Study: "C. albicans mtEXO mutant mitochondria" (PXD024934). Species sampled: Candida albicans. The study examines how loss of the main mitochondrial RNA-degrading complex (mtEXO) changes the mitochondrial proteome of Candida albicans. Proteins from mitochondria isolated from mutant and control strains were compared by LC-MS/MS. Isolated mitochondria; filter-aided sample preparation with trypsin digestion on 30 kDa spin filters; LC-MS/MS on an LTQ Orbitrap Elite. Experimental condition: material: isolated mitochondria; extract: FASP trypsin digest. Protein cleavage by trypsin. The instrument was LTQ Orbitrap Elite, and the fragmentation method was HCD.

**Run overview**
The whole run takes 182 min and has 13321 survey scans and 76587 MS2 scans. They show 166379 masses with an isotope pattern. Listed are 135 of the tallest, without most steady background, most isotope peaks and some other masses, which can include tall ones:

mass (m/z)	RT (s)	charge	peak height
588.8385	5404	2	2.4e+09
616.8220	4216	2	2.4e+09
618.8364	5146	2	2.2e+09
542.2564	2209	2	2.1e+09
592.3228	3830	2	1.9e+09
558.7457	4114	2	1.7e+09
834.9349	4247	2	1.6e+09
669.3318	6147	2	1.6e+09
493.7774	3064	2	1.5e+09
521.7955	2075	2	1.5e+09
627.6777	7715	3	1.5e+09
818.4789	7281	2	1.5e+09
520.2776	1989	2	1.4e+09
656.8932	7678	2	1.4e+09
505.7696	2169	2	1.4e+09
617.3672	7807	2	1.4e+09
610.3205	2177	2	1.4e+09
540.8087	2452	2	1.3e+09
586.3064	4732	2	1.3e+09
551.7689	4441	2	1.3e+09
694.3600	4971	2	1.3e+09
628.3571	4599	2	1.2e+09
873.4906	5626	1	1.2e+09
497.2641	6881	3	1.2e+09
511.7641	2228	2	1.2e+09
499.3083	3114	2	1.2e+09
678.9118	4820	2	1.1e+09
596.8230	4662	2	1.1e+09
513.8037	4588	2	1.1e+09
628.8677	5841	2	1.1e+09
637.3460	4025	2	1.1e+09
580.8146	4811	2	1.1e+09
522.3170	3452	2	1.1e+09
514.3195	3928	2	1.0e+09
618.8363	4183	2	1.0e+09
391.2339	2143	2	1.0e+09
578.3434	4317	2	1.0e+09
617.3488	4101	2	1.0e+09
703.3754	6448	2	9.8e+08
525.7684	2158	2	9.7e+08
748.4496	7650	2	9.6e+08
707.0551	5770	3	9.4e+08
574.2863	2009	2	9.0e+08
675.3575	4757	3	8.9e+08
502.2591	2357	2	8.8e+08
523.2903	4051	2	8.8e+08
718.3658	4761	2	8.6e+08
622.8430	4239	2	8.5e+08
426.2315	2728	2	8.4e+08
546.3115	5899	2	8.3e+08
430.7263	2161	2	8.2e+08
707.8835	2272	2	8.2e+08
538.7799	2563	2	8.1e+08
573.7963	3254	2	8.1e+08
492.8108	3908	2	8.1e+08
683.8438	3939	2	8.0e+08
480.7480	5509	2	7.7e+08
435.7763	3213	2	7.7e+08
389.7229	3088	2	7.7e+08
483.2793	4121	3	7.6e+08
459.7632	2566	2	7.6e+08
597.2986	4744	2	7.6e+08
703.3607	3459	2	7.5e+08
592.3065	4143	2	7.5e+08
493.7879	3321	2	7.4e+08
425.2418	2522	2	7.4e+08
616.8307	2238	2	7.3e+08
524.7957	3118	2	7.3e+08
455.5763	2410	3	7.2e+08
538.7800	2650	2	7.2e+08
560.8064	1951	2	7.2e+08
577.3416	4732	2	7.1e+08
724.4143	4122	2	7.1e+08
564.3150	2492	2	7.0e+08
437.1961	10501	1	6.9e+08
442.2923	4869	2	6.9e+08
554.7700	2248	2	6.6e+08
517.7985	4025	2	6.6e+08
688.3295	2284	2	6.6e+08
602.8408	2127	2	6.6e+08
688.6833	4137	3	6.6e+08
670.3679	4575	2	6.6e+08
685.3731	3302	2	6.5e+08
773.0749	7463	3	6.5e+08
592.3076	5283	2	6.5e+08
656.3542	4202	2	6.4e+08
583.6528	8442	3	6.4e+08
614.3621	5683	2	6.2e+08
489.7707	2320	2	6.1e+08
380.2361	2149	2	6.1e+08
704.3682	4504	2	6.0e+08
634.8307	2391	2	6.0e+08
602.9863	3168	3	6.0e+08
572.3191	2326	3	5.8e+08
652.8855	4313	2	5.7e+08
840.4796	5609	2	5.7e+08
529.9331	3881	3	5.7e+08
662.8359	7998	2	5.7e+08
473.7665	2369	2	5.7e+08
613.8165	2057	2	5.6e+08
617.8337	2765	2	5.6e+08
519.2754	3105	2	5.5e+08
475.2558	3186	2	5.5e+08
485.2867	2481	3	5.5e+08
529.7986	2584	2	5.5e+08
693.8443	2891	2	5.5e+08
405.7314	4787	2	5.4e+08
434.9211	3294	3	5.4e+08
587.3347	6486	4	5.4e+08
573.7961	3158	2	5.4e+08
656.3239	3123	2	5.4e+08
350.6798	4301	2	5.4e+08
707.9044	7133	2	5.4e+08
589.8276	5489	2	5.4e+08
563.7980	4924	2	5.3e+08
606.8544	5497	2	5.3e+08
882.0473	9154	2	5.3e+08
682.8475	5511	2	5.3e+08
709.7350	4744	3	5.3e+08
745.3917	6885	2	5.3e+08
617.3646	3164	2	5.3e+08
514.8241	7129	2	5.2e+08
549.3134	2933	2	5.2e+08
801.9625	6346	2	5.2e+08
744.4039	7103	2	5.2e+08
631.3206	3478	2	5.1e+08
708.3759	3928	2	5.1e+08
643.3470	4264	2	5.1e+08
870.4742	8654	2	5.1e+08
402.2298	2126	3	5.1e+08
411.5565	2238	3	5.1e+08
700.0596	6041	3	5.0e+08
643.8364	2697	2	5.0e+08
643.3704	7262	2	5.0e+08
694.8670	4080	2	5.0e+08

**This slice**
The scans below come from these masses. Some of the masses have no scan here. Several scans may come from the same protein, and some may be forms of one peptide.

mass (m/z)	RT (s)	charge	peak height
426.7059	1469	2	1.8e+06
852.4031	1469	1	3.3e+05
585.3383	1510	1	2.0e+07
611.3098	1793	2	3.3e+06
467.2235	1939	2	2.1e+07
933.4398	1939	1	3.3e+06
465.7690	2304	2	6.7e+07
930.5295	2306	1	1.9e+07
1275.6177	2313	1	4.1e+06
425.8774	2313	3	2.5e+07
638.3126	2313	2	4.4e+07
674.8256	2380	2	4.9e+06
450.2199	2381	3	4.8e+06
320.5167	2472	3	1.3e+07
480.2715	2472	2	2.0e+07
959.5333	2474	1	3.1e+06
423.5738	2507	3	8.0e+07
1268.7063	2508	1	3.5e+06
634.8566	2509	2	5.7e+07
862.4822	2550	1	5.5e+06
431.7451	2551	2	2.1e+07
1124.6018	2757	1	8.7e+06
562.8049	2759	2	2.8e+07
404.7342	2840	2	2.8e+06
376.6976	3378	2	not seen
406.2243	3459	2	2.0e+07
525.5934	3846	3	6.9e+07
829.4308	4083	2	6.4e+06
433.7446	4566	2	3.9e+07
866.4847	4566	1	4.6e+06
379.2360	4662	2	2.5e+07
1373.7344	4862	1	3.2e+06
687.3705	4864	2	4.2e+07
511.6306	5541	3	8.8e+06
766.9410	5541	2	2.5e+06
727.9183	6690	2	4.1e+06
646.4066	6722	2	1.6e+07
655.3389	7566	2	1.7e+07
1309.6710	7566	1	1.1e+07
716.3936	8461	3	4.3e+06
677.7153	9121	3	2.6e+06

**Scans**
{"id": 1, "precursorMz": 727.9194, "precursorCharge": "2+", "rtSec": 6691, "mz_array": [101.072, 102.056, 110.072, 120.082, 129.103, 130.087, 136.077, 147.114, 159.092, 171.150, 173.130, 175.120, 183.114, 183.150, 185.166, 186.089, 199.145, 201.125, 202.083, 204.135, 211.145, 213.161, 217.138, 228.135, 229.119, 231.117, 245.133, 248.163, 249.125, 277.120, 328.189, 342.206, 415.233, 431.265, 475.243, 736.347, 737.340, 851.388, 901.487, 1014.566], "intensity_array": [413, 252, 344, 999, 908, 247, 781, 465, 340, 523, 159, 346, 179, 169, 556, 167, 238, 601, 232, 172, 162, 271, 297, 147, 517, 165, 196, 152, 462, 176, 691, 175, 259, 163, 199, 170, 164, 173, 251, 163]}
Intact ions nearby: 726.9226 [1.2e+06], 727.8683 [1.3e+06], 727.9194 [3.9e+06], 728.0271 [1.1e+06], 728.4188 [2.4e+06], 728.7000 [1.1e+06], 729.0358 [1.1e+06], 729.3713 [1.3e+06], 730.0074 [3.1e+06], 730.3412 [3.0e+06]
First choice: LVDLINDGAINLGK (0.99)
Protein: ATP-dependent RNA helicase DBP3 (DBP3, Q5APT8)
Explained peaks: 129.10 y1-H2O+ | 130.09 y1-NH3+ | 147.11 y1+ | 185.17 a2+ | 204.14 y2+ | 213.16 b2+ | 328.19 b3+ | 342.21 int DLI | 431.27 y4+ | 901.49 y9+ | 1014.57 y10+

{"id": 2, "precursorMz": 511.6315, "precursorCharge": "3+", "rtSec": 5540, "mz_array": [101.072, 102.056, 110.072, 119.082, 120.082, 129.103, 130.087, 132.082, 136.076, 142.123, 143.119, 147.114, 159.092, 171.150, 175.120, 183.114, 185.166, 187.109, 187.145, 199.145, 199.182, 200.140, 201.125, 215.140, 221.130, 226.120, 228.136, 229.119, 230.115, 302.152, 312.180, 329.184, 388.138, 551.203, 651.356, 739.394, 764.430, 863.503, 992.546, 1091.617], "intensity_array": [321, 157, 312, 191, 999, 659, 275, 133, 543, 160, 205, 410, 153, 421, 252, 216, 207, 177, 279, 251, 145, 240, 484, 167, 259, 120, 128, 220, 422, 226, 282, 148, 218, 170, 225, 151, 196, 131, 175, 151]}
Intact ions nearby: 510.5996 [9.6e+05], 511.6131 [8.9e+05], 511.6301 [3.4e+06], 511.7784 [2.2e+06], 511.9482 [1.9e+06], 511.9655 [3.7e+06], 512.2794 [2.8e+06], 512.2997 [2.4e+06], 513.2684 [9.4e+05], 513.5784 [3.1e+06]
First choice: ITQVVEVINKFDK (0.99)
Protein: ATP-dependent RNA helicase DBP3 (DBP3, Q5APT8)
Explained peaks: 101.07 imm. Q | 102.06 imm. E | 120.08 imm. F | 129.10 y1-H2O+ | 130.09 y1-NH3+ | 147.11 y1+ | 187.15 a2+ | 215.14 b2+ | 329.18 int TQV | 651.36 y5+ | 764.43 y6+ | 863.50 y7+ | 992.55 y8+ | 1091.62 y9+

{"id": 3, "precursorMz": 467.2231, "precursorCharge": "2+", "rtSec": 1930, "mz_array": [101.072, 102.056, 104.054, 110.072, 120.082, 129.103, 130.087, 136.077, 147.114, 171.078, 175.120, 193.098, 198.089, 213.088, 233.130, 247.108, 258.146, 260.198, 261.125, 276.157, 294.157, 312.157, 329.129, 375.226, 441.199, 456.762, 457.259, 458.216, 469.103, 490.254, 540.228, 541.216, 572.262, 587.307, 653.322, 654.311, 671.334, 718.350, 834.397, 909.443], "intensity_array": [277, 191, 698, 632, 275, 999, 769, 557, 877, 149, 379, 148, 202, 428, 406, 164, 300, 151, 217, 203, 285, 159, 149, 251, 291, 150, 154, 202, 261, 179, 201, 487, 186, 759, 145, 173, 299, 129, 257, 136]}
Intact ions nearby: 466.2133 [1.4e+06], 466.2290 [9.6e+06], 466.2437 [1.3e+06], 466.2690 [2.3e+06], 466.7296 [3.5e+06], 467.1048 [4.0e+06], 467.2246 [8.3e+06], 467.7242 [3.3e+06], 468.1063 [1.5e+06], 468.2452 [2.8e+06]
First choice: QSMPDVEK (0.99)
Protein: Mitochondrial 37S ribosomal protein MRP51 (CAALFM_C204790CA, A0A1D8PH91)
Explained peaks: 101.07 a1+ | 102.06 imm. E | 104.05 imm. M | 129.10 y1-H2O+ | 130.09 y1-NH3+ | 147.11 y1+ | 198.09 b2-H2O+ | 213.09 int PD | 258.15 y2-H2O+ | 276.16 y2+ | 294.16 y5++ | 312.16 int PDV | 329.13 b3-H2O+ | 375.23 y3+ | 441.20 int PDVE | 458.22 prec-H2O++ | 490.25 y4+ | 541.22 b5-H2O+ | 587.31 y5+ | 718.35 y6+

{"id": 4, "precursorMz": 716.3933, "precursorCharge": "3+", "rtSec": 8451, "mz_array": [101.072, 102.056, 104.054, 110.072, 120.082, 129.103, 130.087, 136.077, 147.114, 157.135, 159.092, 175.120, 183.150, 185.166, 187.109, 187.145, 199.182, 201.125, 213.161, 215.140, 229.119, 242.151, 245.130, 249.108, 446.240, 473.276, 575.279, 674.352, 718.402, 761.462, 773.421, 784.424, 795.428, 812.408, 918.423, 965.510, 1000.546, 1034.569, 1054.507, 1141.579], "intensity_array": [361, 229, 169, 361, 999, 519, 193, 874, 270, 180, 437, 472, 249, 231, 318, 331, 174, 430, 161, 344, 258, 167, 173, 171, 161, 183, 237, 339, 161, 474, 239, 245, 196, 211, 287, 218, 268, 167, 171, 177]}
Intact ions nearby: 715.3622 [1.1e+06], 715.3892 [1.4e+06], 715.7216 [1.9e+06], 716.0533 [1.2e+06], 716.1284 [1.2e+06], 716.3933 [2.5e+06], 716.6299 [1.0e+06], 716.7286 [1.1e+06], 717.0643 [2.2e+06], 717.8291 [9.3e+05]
First choice: FDKPTPIQSVSWPFLLSGK (0.60)
Protein: ATP-dependent RNA helicase DBP3 (DBP3, Q5APT8), if the peptide is right
Explained peaks: 101.07 imm. Q | 120.08 imm. F | 129.10 y1-H2O+ | 130.09 y1-NH3+ | 147.11 y1+ | 159.09 imm. W | 187.11 y2-NH3+ | 761.46 y7+ | 1000.55 y18++ | 1034.57 y9+

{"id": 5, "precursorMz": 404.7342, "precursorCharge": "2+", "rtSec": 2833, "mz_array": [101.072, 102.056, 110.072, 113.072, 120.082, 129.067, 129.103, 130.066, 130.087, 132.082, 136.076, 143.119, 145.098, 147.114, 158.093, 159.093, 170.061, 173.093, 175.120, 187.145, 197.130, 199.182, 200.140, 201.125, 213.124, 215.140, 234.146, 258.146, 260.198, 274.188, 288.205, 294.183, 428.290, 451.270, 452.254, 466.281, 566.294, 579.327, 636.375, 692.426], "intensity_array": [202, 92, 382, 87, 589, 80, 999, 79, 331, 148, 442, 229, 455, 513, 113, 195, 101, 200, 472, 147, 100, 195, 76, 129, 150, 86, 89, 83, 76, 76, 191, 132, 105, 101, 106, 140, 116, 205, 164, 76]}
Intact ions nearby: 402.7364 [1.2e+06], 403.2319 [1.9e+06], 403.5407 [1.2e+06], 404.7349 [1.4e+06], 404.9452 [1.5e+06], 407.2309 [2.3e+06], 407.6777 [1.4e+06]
First choice: TAALSAFK (0.99)
Protein: ATP-dependent RNA helicase DBP3 (DBP3, Q5APT8)
Explained peaks: 120.08 imm. F | 129.10 y1-H2O+ | 130.09 y1-NH3+ | 145.10 a2+ | 147.11 y1+ | 173.09 b2+ | 294.18 y2+ | 452.25 y4+ | 636.38 y6+

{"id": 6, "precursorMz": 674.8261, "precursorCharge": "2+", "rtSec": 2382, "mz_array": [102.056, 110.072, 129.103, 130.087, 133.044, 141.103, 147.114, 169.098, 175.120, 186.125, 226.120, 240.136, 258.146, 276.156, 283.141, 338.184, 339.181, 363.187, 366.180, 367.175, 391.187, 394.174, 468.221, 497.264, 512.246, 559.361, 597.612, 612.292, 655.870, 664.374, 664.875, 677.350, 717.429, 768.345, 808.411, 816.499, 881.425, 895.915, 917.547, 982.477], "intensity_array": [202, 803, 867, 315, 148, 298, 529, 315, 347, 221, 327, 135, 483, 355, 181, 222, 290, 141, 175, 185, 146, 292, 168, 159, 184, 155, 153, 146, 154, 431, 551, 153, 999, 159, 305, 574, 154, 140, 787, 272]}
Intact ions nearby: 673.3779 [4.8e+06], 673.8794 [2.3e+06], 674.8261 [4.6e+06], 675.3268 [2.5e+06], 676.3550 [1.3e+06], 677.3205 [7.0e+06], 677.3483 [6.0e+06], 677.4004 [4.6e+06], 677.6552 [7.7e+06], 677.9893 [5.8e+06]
First choice: GTAHTLFTEDEK (0.99)
Protein: ATP-dependent RNA helicase DBP3 (DBP3, Q5APT8)
Explained peaks: 102.06 imm. E | 110.07 imm. H | 129.10 y1-H2O+ | 130.09 y1-NH3+ | 147.11 y1+ | 258.15 y2-H2O+ | 276.16 y2+ | 339.18 a4+ | 367.18 b4+ | 391.19 y3+ | 468.22 b5+ | 768.35 y6+ | 881.43 y7+ | 982.48 y8+

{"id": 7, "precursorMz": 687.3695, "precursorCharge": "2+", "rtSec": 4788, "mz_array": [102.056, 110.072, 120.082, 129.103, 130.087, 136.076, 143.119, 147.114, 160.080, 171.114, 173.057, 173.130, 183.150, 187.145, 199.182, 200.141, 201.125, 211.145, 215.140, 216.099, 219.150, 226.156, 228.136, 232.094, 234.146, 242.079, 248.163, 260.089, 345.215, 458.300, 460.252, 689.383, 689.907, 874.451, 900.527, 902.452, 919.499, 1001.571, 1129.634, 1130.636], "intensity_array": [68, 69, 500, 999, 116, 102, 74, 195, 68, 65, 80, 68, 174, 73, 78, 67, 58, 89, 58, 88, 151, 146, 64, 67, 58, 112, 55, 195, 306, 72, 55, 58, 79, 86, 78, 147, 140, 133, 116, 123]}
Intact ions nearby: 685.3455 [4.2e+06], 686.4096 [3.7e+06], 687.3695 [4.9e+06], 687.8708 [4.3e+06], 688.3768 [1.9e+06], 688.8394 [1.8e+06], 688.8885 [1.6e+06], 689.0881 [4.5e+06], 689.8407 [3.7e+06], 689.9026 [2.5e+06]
First choice: DGSLTNTLNLPTK (0.99)
Protein: Mitochondrial 37S ribosomal protein MRP51 (CAALFM_C204790CA, A0A1D8PH91)
Explained peaks: 129.10 y1-H2O+ | 130.09 y1-NH3+ | 147.11 y1+ | 173.06 b2+ | 232.09 a3+ | 242.08 b3-H2O+ | 248.16 y2+ | 260.09 b3+ | 345.22 y3+ | 458.30 y4+ | 900.53 y8+ | 1001.57 y9+

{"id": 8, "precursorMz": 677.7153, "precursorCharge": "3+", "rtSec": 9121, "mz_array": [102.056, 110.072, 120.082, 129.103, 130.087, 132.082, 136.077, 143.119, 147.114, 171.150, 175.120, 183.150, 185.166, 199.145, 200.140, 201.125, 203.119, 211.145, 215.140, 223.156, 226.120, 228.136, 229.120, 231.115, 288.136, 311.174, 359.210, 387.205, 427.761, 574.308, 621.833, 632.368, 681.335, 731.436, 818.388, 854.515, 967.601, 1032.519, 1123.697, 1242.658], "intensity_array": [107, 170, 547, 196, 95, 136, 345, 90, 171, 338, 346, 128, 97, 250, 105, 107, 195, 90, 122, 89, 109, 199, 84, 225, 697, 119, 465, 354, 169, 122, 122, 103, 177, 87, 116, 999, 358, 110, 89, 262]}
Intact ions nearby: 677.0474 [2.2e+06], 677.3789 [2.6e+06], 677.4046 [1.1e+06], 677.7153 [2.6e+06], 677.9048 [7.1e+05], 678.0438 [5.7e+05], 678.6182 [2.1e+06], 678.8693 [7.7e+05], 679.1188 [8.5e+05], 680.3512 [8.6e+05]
First choice: VVINLTFPLTIEDYVHR at M+2 (0.90)
Protein: ATP-dependent RNA helicase DBP3 (DBP3, Q5APT8)
Explained peaks: 102.06 imm. E | 110.07 imm. H | 120.08 imm. F | 136.08 imm. Y | 171.15 a2+ | 175.12 y1+ | 199.15 b2+ | 621.83 y10++ | 818.39 y6+ | 1032.52 y8+ | 1242.66 y10+

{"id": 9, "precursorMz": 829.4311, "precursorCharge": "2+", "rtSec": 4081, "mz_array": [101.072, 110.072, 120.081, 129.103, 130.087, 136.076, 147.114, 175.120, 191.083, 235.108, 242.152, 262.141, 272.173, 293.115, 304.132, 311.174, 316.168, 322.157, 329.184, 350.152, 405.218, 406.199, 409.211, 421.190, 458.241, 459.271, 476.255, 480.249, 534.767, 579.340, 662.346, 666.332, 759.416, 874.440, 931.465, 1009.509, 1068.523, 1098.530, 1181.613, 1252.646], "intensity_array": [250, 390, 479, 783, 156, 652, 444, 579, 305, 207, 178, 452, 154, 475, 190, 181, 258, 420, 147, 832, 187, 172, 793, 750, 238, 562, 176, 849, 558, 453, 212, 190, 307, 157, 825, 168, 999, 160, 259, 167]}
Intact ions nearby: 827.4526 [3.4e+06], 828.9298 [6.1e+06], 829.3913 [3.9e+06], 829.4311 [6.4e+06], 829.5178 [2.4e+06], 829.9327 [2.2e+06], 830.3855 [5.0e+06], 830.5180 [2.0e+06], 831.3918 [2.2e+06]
First choice: FSVAAIHGDLSQQQR at M+1 (0.99)
Protein: ATP-dependent RNA helicase DBP3 (DBP3, Q5APT8)
Explained peaks: 101.07 imm. Q | 110.07 imm. H | 120.08 imm. F | 175.12 y1+ | 235.11 b2+ | 242.15 int VAA | 311.17 int LSQ-H2O | 316.17 b3-H2O+ | 329.18 int LSQ | 405.22 b4+ | 458.24 b5-H2O+ | 476.26 b5+ | 534.77 y9++ | 662.35 y12++ | 759.42 y6+ | 874.44 y7+ | 931.47 y8+ | 1068.52 y9+ | 1181.61 y10+ | 1252.65 y11+

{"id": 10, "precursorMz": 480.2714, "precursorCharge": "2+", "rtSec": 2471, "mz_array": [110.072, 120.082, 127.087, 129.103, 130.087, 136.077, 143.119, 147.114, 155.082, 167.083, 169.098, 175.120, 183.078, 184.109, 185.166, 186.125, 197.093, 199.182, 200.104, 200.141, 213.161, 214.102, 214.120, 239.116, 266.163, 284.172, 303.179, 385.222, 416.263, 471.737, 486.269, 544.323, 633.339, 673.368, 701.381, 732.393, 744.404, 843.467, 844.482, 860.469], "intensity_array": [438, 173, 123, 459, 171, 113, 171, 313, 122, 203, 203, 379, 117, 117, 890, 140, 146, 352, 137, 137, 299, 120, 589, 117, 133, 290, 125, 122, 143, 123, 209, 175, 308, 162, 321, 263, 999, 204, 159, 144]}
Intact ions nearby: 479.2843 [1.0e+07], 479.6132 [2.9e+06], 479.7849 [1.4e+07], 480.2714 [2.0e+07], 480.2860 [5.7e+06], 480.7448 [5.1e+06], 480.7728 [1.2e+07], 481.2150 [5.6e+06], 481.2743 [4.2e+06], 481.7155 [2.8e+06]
First choice: VNLFTTHK (0.99)
Protein: Mitochondrial 37S ribosomal protein MRP51 (CAALFM_C204790CA, A0A1D8PH91)
Explained peaks: 110.07 imm. H | 120.08 imm. F | 129.10 y1-H2O+ | 130.09 y1-NH3+ | 147.11 y1+ | 186.13 a2+ | 197.09 b2-NH3+ | 214.12 b2+ | 266.16 y2-H2O+ | 284.17 y2+ | 385.22 y3+ | 486.27 y4+ | 633.34 y5+ | 860.47 y7+

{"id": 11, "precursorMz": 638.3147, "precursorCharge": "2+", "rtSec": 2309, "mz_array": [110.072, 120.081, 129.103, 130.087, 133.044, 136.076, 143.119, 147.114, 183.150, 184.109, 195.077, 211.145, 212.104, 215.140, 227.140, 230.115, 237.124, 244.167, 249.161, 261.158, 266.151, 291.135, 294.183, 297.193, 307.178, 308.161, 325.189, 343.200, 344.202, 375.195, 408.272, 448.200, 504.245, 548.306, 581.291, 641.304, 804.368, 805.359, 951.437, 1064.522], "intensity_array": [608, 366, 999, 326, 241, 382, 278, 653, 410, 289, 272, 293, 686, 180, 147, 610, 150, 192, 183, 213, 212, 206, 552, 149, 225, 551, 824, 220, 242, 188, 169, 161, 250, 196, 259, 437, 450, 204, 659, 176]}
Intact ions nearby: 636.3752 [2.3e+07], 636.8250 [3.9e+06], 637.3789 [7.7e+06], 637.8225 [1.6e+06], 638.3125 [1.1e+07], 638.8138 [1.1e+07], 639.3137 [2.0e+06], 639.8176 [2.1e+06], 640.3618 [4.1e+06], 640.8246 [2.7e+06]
First choice: NPLFYHENNK (0.99)
Protein: Mitochondrial 37S ribosomal protein MRP51 (CAALFM_C204790CA, A0A1D8PH91)
Explained peaks: 110.07 imm. H | 120.08 imm. F | 129.10 y1-H2O+ | 130.09 y1-NH3+ | 136.08 imm. Y | 147.11 y1+ | 183.15 int PL-CO | 184.11 a2+ | 195.08 b2-NH3+ | 211.15 int PL | 212.10 b2+ | 261.16 y2+ | 297.19 a3+ | 307.18 b3-H2O+ | 308.16 b3-NH3+ | 325.19 b3+ | 448.20 int FYH | 504.25 y4+ | 581.29 y9++ | 641.30 y5+ | 804.37 y6+ | 951.44 y7+ | 1064.52 y8+

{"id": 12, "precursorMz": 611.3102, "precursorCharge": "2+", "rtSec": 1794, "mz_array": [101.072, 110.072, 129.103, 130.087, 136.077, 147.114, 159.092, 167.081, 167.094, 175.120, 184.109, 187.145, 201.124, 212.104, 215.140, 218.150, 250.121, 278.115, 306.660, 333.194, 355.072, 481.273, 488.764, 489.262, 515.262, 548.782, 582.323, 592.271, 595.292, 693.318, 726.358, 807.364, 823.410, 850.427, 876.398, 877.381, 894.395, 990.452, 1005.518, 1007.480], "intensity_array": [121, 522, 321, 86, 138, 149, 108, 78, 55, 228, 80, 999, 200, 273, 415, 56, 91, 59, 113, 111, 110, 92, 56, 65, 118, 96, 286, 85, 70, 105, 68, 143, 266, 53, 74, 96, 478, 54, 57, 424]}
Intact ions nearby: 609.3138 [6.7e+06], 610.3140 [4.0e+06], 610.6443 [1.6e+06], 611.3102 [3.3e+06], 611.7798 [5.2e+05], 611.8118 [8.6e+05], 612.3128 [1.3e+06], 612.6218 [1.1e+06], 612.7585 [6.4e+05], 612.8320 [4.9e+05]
First choice: TIISNTSNSER (0.99)
Protein: ATP-dependent RNA helicase DBP3 (DBP3, Q5APT8)
Explained peaks: 175.12 y1+ | 187.15 a2+ | 201.12 int IS | 215.14 b2+ | 592.27 y5+ | 693.32 y6+ | 807.36 y7+ | 894.40 y8+ | 990.45 y9-NH3+ | 1007.48 y9+

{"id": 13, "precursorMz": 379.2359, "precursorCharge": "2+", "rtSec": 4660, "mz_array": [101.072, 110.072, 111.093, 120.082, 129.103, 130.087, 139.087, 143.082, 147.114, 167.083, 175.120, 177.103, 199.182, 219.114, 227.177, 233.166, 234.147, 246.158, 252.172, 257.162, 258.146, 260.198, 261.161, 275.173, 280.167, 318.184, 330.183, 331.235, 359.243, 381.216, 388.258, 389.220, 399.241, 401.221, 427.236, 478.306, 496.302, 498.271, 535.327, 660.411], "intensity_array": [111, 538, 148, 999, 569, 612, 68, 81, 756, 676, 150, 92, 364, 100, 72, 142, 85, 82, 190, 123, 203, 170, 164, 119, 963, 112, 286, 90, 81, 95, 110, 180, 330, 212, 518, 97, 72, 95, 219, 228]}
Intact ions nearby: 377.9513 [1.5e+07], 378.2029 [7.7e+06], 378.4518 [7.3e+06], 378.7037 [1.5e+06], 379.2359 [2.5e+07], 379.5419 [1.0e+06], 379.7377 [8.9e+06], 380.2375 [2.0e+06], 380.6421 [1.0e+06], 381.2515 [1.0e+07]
First choice: not identified

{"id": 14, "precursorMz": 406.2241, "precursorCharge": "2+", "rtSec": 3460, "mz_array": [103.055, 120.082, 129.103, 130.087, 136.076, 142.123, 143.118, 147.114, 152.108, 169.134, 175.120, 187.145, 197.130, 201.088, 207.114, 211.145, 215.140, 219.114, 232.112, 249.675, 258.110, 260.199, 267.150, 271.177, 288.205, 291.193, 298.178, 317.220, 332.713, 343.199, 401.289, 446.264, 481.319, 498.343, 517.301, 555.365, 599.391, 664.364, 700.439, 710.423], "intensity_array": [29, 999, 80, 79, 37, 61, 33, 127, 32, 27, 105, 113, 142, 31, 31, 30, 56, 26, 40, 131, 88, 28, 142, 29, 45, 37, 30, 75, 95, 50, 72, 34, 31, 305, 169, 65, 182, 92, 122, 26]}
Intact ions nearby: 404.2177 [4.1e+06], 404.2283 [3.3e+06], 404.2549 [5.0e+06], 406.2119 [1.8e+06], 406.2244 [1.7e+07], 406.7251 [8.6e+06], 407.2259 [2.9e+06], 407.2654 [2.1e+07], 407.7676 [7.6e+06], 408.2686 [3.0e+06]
First choice: FFAEGIK (0.99)
Protein: Mitochondrial 37S ribosomal protein MRP51 (CAALFM_C204790CA, A0A1D8PH91)
Explained peaks: 120.08 imm. F | 129.10 y1-H2O+ | 130.09 y1-NH3+ | 147.11 y1+ | 201.09 int AE | 219.11 int FA | 258.11 int AEG | 260.20 y2+ | 267.15 a2+ | 317.22 y3+ | 446.26 y4+ | 517.30 y5+ | 664.36 y6+

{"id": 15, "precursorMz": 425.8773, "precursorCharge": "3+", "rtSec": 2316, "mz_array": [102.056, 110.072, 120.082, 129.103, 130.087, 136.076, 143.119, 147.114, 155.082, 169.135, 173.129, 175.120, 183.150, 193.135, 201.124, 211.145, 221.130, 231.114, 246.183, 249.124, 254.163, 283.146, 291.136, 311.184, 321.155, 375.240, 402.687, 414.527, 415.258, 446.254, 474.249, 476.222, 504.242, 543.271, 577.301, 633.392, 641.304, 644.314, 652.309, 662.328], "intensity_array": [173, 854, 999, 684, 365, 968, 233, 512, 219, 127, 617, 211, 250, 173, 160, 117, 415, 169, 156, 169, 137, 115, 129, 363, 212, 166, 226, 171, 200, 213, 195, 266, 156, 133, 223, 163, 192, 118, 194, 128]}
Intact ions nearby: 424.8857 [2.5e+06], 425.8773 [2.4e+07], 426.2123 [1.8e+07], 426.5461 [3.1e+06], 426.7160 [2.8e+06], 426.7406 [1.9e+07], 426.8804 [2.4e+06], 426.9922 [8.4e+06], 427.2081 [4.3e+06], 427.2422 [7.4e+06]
The same neutral mass as scan 11, at another charge and at about the same time. Recurring here: scan 11's y1+, y4+ and y5+.
First choice: NPLFYHENNK (0.99)
Protein: Mitochondrial 37S ribosomal protein MRP51 (CAALFM_C204790CA, A0A1D8PH91)
Explained peaks: 102.06 imm. E | 110.07 imm. H | 120.08 imm. F | 129.10 y1-H2O+ | 130.09 y1-NH3+ | 136.08 imm. Y | 147.11 y1+ | 183.15 int PL-CO | 211.15 int PL | 321.16 y5++ | 402.69 y6++ | 476.22 y7++ | 504.24 y4+ | 641.30 y5+

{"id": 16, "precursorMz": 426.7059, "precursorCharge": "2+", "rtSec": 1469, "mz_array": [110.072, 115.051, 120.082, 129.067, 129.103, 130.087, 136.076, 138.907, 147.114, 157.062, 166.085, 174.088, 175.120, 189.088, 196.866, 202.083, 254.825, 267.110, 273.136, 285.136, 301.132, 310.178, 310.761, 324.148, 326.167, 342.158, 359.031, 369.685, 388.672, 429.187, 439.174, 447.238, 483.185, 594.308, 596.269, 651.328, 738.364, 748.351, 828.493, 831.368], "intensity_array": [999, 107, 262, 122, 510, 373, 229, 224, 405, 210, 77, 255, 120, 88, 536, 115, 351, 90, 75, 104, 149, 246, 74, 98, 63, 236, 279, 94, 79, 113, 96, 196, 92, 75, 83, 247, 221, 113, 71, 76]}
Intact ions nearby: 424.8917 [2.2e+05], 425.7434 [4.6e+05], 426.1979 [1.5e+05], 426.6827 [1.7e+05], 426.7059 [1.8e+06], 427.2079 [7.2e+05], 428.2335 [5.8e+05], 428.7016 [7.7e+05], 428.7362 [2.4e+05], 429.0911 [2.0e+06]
First choice: NSGFHYK (0.99)
Protein: Mitochondrial 37S ribosomal protein MRP51 (CAALFM_C204790CA, A0A1D8PH91)
Explained peaks: 110.07 imm. H | 120.08 imm. F | 129.10 y1-H2O+ | 130.09 y1-NH3+ | 136.08 imm. Y | 147.11 y1+ | 174.09 a2+ | 202.08 b2+ | 273.14 int HY-CO | 285.14 int FH | 301.13 int HY | 310.18 y2+ | 326.17 y5++ | 342.16 int GFH | 369.69 y6++ | 429.19 int SGFH | 447.24 y3+ | 594.31 y4+ | 651.33 y5+ | 738.36 y6+

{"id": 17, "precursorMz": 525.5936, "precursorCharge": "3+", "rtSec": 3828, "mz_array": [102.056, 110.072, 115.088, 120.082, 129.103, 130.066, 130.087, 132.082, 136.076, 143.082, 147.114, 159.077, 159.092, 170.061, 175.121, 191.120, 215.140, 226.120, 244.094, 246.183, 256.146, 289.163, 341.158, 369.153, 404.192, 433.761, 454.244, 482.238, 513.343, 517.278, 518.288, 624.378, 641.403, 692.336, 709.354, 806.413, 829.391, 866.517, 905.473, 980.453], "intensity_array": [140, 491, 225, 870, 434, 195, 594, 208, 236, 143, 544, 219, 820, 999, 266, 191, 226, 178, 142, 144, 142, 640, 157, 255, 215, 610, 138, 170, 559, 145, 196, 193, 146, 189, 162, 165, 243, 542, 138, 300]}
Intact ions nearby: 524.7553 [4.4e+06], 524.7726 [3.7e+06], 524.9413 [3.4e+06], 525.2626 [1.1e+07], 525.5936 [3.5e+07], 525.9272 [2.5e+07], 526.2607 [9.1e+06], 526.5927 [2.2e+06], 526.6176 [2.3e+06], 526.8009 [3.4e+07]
First choice: IGSSHISFNDIDNR (0.90)
Protein: Mitochondrial 37S ribosomal protein MRP51 (CAALFM_C204790CA, A0A1D8PH91)
Explained peaks: 110.07 imm. H | 120.08 imm. F | 175.12 y1+ | 289.16 y2+ | 369.15 int GSSH | 404.19 y3+ | 454.24 a5+ | 482.24 b5+ | 517.28 y4+ | 980.45 y8+

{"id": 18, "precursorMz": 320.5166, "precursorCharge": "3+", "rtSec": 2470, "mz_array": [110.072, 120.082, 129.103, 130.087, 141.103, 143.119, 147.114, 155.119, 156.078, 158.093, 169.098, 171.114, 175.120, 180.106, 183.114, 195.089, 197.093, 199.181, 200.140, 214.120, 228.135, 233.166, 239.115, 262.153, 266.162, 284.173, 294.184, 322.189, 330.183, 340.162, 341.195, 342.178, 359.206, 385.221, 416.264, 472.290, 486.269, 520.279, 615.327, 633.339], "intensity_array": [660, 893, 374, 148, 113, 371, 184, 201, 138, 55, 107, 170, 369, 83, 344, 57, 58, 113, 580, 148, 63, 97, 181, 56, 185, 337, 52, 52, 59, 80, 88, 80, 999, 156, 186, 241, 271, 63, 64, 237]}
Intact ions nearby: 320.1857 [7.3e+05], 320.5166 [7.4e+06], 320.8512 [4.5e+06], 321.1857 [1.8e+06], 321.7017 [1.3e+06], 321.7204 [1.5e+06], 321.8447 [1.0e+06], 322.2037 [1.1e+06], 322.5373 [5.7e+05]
Same neutral mass as scan 10, at another charge and at about the same time. Shared peaks include that scan's b2+, y1+, y2+, y3+, y4+ and y5+.
First choice: VNLFTTHK (0.99)
Protein: Mitochondrial 37S ribosomal protein MRP51 (CAALFM_C204790CA, A0A1D8PH91)
Explained peaks: 110.07 imm. H | 120.08 imm. F | 129.10 y1-H2O+ | 130.09 y1-NH3+ | 147.11 y1+ | 197.09 b2-NH3+ | 214.12 b2+ | 266.16 y2-H2O+ | 284.17 y2+ | 340.16 int TTH | 385.22 y3+ | 486.27 y4+ | 615.33 y5-H2O+ | 633.34 y5+

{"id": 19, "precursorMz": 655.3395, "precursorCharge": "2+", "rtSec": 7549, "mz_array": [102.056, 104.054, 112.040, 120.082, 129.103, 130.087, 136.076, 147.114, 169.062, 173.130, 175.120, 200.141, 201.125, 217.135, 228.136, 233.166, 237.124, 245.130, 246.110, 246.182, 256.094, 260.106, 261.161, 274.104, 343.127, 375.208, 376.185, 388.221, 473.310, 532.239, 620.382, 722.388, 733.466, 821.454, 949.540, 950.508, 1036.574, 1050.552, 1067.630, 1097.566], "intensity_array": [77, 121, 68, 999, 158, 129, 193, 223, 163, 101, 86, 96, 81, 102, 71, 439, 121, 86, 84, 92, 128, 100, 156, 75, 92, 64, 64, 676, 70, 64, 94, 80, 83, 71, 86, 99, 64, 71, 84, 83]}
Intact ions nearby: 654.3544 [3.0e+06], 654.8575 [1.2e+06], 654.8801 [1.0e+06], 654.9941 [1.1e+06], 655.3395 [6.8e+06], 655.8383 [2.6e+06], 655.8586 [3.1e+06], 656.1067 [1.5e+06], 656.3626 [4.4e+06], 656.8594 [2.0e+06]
First choice: [Acetyl]-SGSSSELFNLVK (0.99)
Protein: Mitochondrial 37S ribosomal protein MRP51 (CAALFM_C204790CA, A0A1D8PH91)
Explained peaks: 102.06 a1+ | 120.08 imm. F | 129.10 y1-H2O+ | 130.09 y1-NH3+ | 147.11 y1+ | 169.06 b2-H2O+ | 200.14 int NL-CO | 228.14 int NL | 233.17 int LF-CO | 246.11 a3+ | 246.18 y2+ | 256.09 b3-H2O+ | 261.16 int LF | 274.10 b3+ | 343.13 b4-H2O+ | 375.21 int LFN | 473.31 y4+ | 620.38 y5+ | 733.47 y6+ | 949.54 y8+ | 1036.57 y9+

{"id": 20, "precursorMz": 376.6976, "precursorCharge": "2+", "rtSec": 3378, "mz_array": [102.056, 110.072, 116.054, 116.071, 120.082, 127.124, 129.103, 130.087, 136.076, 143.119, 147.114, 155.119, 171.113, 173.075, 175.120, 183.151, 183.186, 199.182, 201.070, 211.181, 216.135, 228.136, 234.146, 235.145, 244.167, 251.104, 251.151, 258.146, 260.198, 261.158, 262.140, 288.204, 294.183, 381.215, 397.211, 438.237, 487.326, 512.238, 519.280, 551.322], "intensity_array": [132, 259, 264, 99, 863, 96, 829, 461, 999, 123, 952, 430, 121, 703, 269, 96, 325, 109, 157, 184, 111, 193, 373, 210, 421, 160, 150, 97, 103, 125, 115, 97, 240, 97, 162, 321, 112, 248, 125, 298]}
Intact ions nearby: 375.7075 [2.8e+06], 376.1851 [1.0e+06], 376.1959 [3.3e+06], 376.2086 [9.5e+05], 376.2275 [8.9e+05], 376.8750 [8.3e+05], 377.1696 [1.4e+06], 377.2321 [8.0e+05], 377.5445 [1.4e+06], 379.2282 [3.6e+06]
First choice: unidentified

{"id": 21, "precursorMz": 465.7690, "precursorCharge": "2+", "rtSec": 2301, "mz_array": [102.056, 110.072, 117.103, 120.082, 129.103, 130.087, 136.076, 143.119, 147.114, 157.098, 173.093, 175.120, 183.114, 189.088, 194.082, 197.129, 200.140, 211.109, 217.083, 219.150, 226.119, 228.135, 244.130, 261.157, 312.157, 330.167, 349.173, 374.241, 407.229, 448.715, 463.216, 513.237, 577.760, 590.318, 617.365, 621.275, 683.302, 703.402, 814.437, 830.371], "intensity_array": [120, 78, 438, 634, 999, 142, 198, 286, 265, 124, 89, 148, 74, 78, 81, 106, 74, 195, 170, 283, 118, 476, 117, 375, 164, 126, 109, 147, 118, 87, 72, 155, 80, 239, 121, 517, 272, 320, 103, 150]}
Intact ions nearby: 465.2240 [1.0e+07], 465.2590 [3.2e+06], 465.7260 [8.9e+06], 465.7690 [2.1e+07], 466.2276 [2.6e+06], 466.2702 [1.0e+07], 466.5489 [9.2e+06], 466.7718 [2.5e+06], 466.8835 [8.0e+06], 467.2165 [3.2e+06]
First choice: VQISEINK (0.99)
Protein: Mitochondrial 37S ribosomal protein MRP51 (CAALFM_C204790CA, A0A1D8PH91)
Explained peaks: 102.06 imm. E | 129.10 y1-H2O+ | 130.09 y1-NH3+ | 147.11 y1+ | 200.14 a2+ | 211.11 b2-NH3+ | 228.14 b2+ | 244.13 y2-NH3+ | 261.16 y2+ | 312.16 int ISE-H2O | 330.17 int ISE | 374.24 y3+ | 407.23 y7-H2O++ | 590.32 y5+ | 703.40 y6+ | 814.44 y7-NH3+
Probably co-isolated: VFGYNSDK [z=2] - 349.17 y3+ | 463.22 y4+ | 683.30 y6+ | 830.37 y7+

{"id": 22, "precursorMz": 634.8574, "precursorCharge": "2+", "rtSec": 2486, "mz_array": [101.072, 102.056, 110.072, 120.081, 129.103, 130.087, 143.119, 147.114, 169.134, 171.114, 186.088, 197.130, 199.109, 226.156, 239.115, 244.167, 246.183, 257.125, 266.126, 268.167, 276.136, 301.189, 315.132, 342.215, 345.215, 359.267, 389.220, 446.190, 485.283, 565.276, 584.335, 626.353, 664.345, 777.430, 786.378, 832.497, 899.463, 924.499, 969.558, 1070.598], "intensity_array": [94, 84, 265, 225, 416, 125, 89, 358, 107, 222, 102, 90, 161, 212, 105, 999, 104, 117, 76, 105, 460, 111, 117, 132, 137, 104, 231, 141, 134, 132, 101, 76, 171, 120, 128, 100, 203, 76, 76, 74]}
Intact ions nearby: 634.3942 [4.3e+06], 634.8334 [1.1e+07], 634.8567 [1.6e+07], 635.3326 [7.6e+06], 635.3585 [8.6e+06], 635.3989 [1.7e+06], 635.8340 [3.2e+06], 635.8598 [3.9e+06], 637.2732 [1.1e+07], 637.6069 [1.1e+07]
First choice: TPTHQVIFTPK (0.99)
Protein: Mitochondrial 37S ribosomal protein MRP51 (CAALFM_C204790CA, A0A1D8PH91)
Explained peaks: 101.07 imm. Q | 110.07 imm. H | 120.08 imm. F | 129.10 y1-H2O+ | 130.09 y1-NH3+ | 147.11 y1+ | 171.11 a2+ | 199.11 b2+ | 226.16 y2-H2O+ | 239.12 int TH | 244.17 y2+ | 266.13 int HQ | 345.22 y3+ | 389.22 b7++ | 485.28 y8++ | 565.28 b5+ | 584.34 y10++ | 664.35 b6+ | 777.43 b7+ | 832.50 y7+ | 924.50 b8+ | 969.56 y8+ | 1070.60 y9+

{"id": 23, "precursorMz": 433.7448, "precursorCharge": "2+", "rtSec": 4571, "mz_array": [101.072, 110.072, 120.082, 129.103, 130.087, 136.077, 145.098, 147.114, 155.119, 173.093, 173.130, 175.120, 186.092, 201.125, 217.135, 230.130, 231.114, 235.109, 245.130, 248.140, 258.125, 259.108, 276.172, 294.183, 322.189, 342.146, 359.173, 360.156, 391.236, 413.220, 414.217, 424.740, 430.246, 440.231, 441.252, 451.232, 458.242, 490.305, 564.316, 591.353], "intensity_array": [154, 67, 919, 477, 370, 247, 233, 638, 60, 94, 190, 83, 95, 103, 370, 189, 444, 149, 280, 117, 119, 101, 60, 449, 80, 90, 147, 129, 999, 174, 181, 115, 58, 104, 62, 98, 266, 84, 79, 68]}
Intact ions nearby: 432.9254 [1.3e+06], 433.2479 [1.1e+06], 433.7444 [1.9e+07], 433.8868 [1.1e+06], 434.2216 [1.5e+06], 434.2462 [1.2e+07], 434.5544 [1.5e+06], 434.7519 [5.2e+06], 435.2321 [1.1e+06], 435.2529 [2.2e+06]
First choice: QFTVPFK (0.99)
Protein: Mitochondrial 37S ribosomal protein MRP51 (CAALFM_C204790CA, A0A1D8PH91)
Explained peaks: 101.07 a1+ | 120.08 imm. F | 129.10 y1-H2O+ | 130.09 y1-NH3+ | 147.11 y1+ | 173.13 int TV-CO | 201.13 int TV | 217.14 int PF-CO | 245.13 int PF | 248.14 a2+ | 258.13 b2-H2O+ | 259.11 b2-NH3+ | 276.17 y2-H2O+ | 294.18 y2+ | 359.17 b3-H2O+ | 360.16 b3-NH3+ | 391.24 y3+ | 424.74 prec-H2O++ | 458.24 b4-H2O+ | 490.31 y4+ | 591.35 y5+

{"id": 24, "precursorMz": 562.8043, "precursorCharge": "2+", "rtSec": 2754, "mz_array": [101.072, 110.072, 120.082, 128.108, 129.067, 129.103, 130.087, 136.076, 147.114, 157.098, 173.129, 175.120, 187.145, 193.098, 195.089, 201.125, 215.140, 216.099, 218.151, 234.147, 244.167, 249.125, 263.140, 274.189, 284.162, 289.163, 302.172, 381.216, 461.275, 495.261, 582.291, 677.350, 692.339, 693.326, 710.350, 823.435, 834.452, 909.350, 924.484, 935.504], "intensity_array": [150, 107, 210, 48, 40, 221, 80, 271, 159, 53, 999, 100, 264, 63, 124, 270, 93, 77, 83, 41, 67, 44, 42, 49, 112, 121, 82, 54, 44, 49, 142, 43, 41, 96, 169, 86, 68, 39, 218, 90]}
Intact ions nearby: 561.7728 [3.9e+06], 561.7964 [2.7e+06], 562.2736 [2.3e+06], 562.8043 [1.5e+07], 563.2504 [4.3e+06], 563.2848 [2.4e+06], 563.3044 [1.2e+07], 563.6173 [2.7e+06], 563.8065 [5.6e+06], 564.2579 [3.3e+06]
First choice: SITLQSNYAK (0.99)
Protein: Mitochondrial 37S ribosomal protein MRP51 (CAALFM_C204790CA, A0A1D8PH91)
Explained peaks: 101.07 imm. Q | 129.10 y1-H2O+ | 130.09 y1-NH3+ | 136.08 imm. Y | 147.11 y1+ | 173.13 a2+ | 187.15 int IT-CO | 201.13 b2+ | 215.14 int IT | 216.10 int QS | 218.15 y2+ | 284.16 b3-H2O+ | 302.17 b3+ | 381.22 y3+ | 495.26 y4+ | 582.29 y5+ | 692.34 y6-H2O+ | 693.33 y6-NH3+ | 710.35 y6+ | 823.44 y7+ | 924.48 y8+

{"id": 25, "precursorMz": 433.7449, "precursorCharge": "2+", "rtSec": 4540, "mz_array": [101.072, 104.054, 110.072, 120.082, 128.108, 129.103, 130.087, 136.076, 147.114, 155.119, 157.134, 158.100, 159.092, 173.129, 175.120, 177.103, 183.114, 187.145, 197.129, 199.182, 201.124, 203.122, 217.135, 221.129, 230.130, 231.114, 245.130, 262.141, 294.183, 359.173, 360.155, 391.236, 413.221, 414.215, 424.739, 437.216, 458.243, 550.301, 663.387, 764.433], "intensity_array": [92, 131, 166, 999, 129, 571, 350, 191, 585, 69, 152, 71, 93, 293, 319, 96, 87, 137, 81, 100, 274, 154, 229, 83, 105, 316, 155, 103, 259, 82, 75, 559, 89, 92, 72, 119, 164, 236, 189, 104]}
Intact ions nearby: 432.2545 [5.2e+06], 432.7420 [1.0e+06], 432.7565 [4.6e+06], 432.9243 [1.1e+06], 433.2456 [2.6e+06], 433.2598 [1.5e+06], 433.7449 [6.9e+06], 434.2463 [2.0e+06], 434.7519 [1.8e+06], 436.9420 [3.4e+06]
Same precursor as scan 23. Recurring here: that scan's y1+, y2+ and y3+.
First choice: QFTVPFK (0.90)
Protein: Mitochondrial 37S ribosomal protein MRP51 (CAALFM_C204790CA, A0A1D8PH91)
Explained peaks: 101.07 a1+ | 120.08 imm. F | 129.10 y1-H2O+ | 130.09 y1-NH3+ | 147.11 y1+ | 294.18 y2+ | 359.17 b3-H2O+ | 360.16 b3-NH3+ | 391.24 y3+ | 424.74 prec-H2O++ | 458.24 b4-H2O+

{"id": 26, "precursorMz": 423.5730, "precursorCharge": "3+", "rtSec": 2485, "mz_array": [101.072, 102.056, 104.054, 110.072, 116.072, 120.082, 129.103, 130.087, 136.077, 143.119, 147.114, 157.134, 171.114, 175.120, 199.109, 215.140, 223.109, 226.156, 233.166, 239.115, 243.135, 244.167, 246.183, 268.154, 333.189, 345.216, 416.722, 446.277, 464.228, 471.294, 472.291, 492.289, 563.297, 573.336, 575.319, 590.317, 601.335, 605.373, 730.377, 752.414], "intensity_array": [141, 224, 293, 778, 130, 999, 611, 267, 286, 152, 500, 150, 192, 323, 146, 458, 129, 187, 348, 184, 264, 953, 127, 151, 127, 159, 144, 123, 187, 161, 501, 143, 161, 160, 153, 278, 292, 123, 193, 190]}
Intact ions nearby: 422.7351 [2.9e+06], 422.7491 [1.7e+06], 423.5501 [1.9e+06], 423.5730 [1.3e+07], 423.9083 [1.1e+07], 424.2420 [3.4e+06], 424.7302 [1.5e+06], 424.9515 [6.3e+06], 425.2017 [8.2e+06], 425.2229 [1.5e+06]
The same neutral mass as scan 22, in a different charge state and at about the same time. Recurring here: scan 22's b2+, y1+, y2+ and y3+.
First choice: TPTHQVIFTPK (0.99)
Protein: Mitochondrial 37S ribosomal protein MRP51 (CAALFM_C204790CA, A0A1D8PH91)
Explained peaks: 101.07 imm. Q | 110.07 imm. H | 120.08 imm. F | 129.10 y1-H2O+ | 130.09 y1-NH3+ | 147.11 y1+ | 171.11 a2+ | 199.11 b2+ | 226.16 y2-H2O+ | 244.17 y2+ | 345.22 y3+ | 464.23 int PTHQ | 492.29 y4+ | 563.30 int PTHQV | 605.37 y5+

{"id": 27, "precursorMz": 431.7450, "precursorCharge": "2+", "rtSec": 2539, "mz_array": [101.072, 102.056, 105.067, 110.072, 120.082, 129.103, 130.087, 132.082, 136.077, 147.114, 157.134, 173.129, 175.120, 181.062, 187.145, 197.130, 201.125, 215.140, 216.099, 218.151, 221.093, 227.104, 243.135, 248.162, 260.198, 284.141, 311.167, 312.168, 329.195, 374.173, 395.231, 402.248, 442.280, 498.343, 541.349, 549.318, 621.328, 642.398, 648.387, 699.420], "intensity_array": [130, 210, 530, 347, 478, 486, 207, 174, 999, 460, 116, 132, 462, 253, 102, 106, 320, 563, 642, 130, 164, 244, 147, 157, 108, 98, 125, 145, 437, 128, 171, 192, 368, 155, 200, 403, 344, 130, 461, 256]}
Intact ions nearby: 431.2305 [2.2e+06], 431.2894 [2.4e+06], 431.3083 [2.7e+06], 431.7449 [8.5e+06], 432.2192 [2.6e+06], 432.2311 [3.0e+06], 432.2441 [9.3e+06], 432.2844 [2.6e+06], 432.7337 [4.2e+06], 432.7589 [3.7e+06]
First choice: YGTVLPGR (0.99)
Protein: Mitochondrial 37S ribosomal protein MRP51 (CAALFM_C204790CA, A0A1D8PH91)
Explained peaks: 136.08 imm. Y | 175.12 y1+ | 221.09 b2+ | 312.17 y3-NH3+ | 329.20 y3+ | 442.28 y4+ | 541.35 y5+ | 642.40 y6+ | 699.42 y7+

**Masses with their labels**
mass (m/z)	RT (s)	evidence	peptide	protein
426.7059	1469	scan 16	NSGFHYK	Mitochondrial 37S ribosomal protein MRP51 (A0A1D8PH91)
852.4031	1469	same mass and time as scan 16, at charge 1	NSGFHYK	Mitochondrial 37S ribosomal protein MRP51 (A0A1D8PH91)
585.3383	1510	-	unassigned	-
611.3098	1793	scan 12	TIISNTSNSER	DBP3
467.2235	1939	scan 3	QSMPDVEK	Mitochondrial 37S ribosomal protein MRP51 (A0A1D8PH91)
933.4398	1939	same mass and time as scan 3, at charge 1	QSMPDVEK	Mitochondrial 37S ribosomal protein MRP51 (A0A1D8PH91)
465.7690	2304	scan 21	VQISEINK	Mitochondrial 37S ribosomal protein MRP51 (A0A1D8PH91)
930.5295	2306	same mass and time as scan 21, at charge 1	VQISEINK	Mitochondrial 37S ribosomal protein MRP51 (A0A1D8PH91)
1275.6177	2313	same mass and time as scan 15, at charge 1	NPLFYHENNK	Mitochondrial 37S ribosomal protein MRP51 (A0A1D8PH91)
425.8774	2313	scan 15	NPLFYHENNK	Mitochondrial 37S ribosomal protein MRP51 (A0A1D8PH91)
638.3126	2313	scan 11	NPLFYHENNK	Mitochondrial 37S ribosomal protein MRP51 (A0A1D8PH91)
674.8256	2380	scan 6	GTAHTLFTEDEK	DBP3
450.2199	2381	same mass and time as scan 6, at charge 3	GTAHTLFTEDEK	DBP3
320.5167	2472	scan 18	VNLFTTHK	Mitochondrial 37S ribosomal protein MRP51 (A0A1D8PH91)
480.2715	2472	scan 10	VNLFTTHK	Mitochondrial 37S ribosomal protein MRP51 (A0A1D8PH91)
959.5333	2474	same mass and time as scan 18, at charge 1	VNLFTTHK	Mitochondrial 37S ribosomal protein MRP51 (A0A1D8PH91)
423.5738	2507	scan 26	TPTHQVIFTPK	Mitochondrial 37S ribosomal protein MRP51 (A0A1D8PH91)
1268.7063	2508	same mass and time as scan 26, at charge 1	TPTHQVIFTPK	Mitochondrial 37S ribosomal protein MRP51 (A0A1D8PH91)
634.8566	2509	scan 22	TPTHQVIFTPK	Mitochondrial 37S ribosomal protein MRP51 (A0A1D8PH91)
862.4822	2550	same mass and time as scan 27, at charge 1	YGTVLPGR	Mitochondrial 37S ribosomal protein MRP51 (A0A1D8PH91)
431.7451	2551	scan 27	YGTVLPGR	Mitochondrial 37S ribosomal protein MRP51 (A0A1D8PH91)
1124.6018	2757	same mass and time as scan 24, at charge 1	SITLQSNYAK	Mitochondrial 37S ribosomal protein MRP51 (A0A1D8PH91)
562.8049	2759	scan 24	SITLQSNYAK	Mitochondrial 37S ribosomal protein MRP51 (A0A1D8PH91)
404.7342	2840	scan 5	TAALSAFK	DBP3
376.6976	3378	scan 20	unassigned	-
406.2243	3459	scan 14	FFAEGIK	Mitochondrial 37S ribosomal protein MRP51 (A0A1D8PH91)
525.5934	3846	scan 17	IGSSHISFNDIDNR	Mitochondrial 37S ribosomal protein MRP51 (A0A1D8PH91)
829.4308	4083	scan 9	FSVAAIHGDLSQQQR at M+1	DBP3
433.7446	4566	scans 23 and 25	QFTVPFK	Mitochondrial 37S ribosomal protein MRP51 (A0A1D8PH91)
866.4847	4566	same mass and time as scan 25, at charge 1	QFTVPFK	Mitochondrial 37S ribosomal protein MRP51 (A0A1D8PH91)
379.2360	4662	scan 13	unassigned	-
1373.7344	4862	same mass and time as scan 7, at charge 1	DGSLTNTLNLPTK	Mitochondrial 37S ribosomal protein MRP51 (A0A1D8PH91)
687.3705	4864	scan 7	DGSLTNTLNLPTK	Mitochondrial 37S ribosomal protein MRP51 (A0A1D8PH91)
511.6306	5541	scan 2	ITQVVEVINKFDK	DBP3
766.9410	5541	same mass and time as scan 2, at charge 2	ITQVVEVINKFDK	DBP3
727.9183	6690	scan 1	LVDLINDGAINLGK	DBP3
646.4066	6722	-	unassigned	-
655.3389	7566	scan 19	[Acetyl]-SGSSSELFNLVK	Mitochondrial 37S ribosomal protein MRP51 (A0A1D8PH91)
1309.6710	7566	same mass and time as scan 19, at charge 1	[Acetyl]-SGSSSELFNLVK	Mitochondrial 37S ribosomal protein MRP51 (A0A1D8PH91)
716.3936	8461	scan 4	FDKPTPIQSVSWPFLLSGK (uncertain)	DBP3, if the peptide is right
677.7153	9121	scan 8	VVINLTFPLTIEDYVHR at M+2	DBP3

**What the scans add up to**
- Scans 1, 2, 5, 6, 8, 9 and 12: 7 peptides of ATP-dependent RNA helicase DBP3 (DBP3, Q5APT8). These scans cover residues 283-296, 319-329, 370-382, 425-447, 471-487 and 498-509 of its 564 residues. Scan 4 may belong here too.
- Scans 3, 7, 10, 11, 14, 15, 16, 17, 18, 19, 21, 22, 23, 24, 25, 26 and 27: 13 peptides of Mitochondrial 37S ribosomal protein MRP51 (CAALFM_C204790CA, A0A1D8PH91). These scans cover residues 2-13, 34-44, 62-90, 109-118, 125-145, 213-220, 253-260, 280-289, 298-304 and 318-324 of its 368 residues.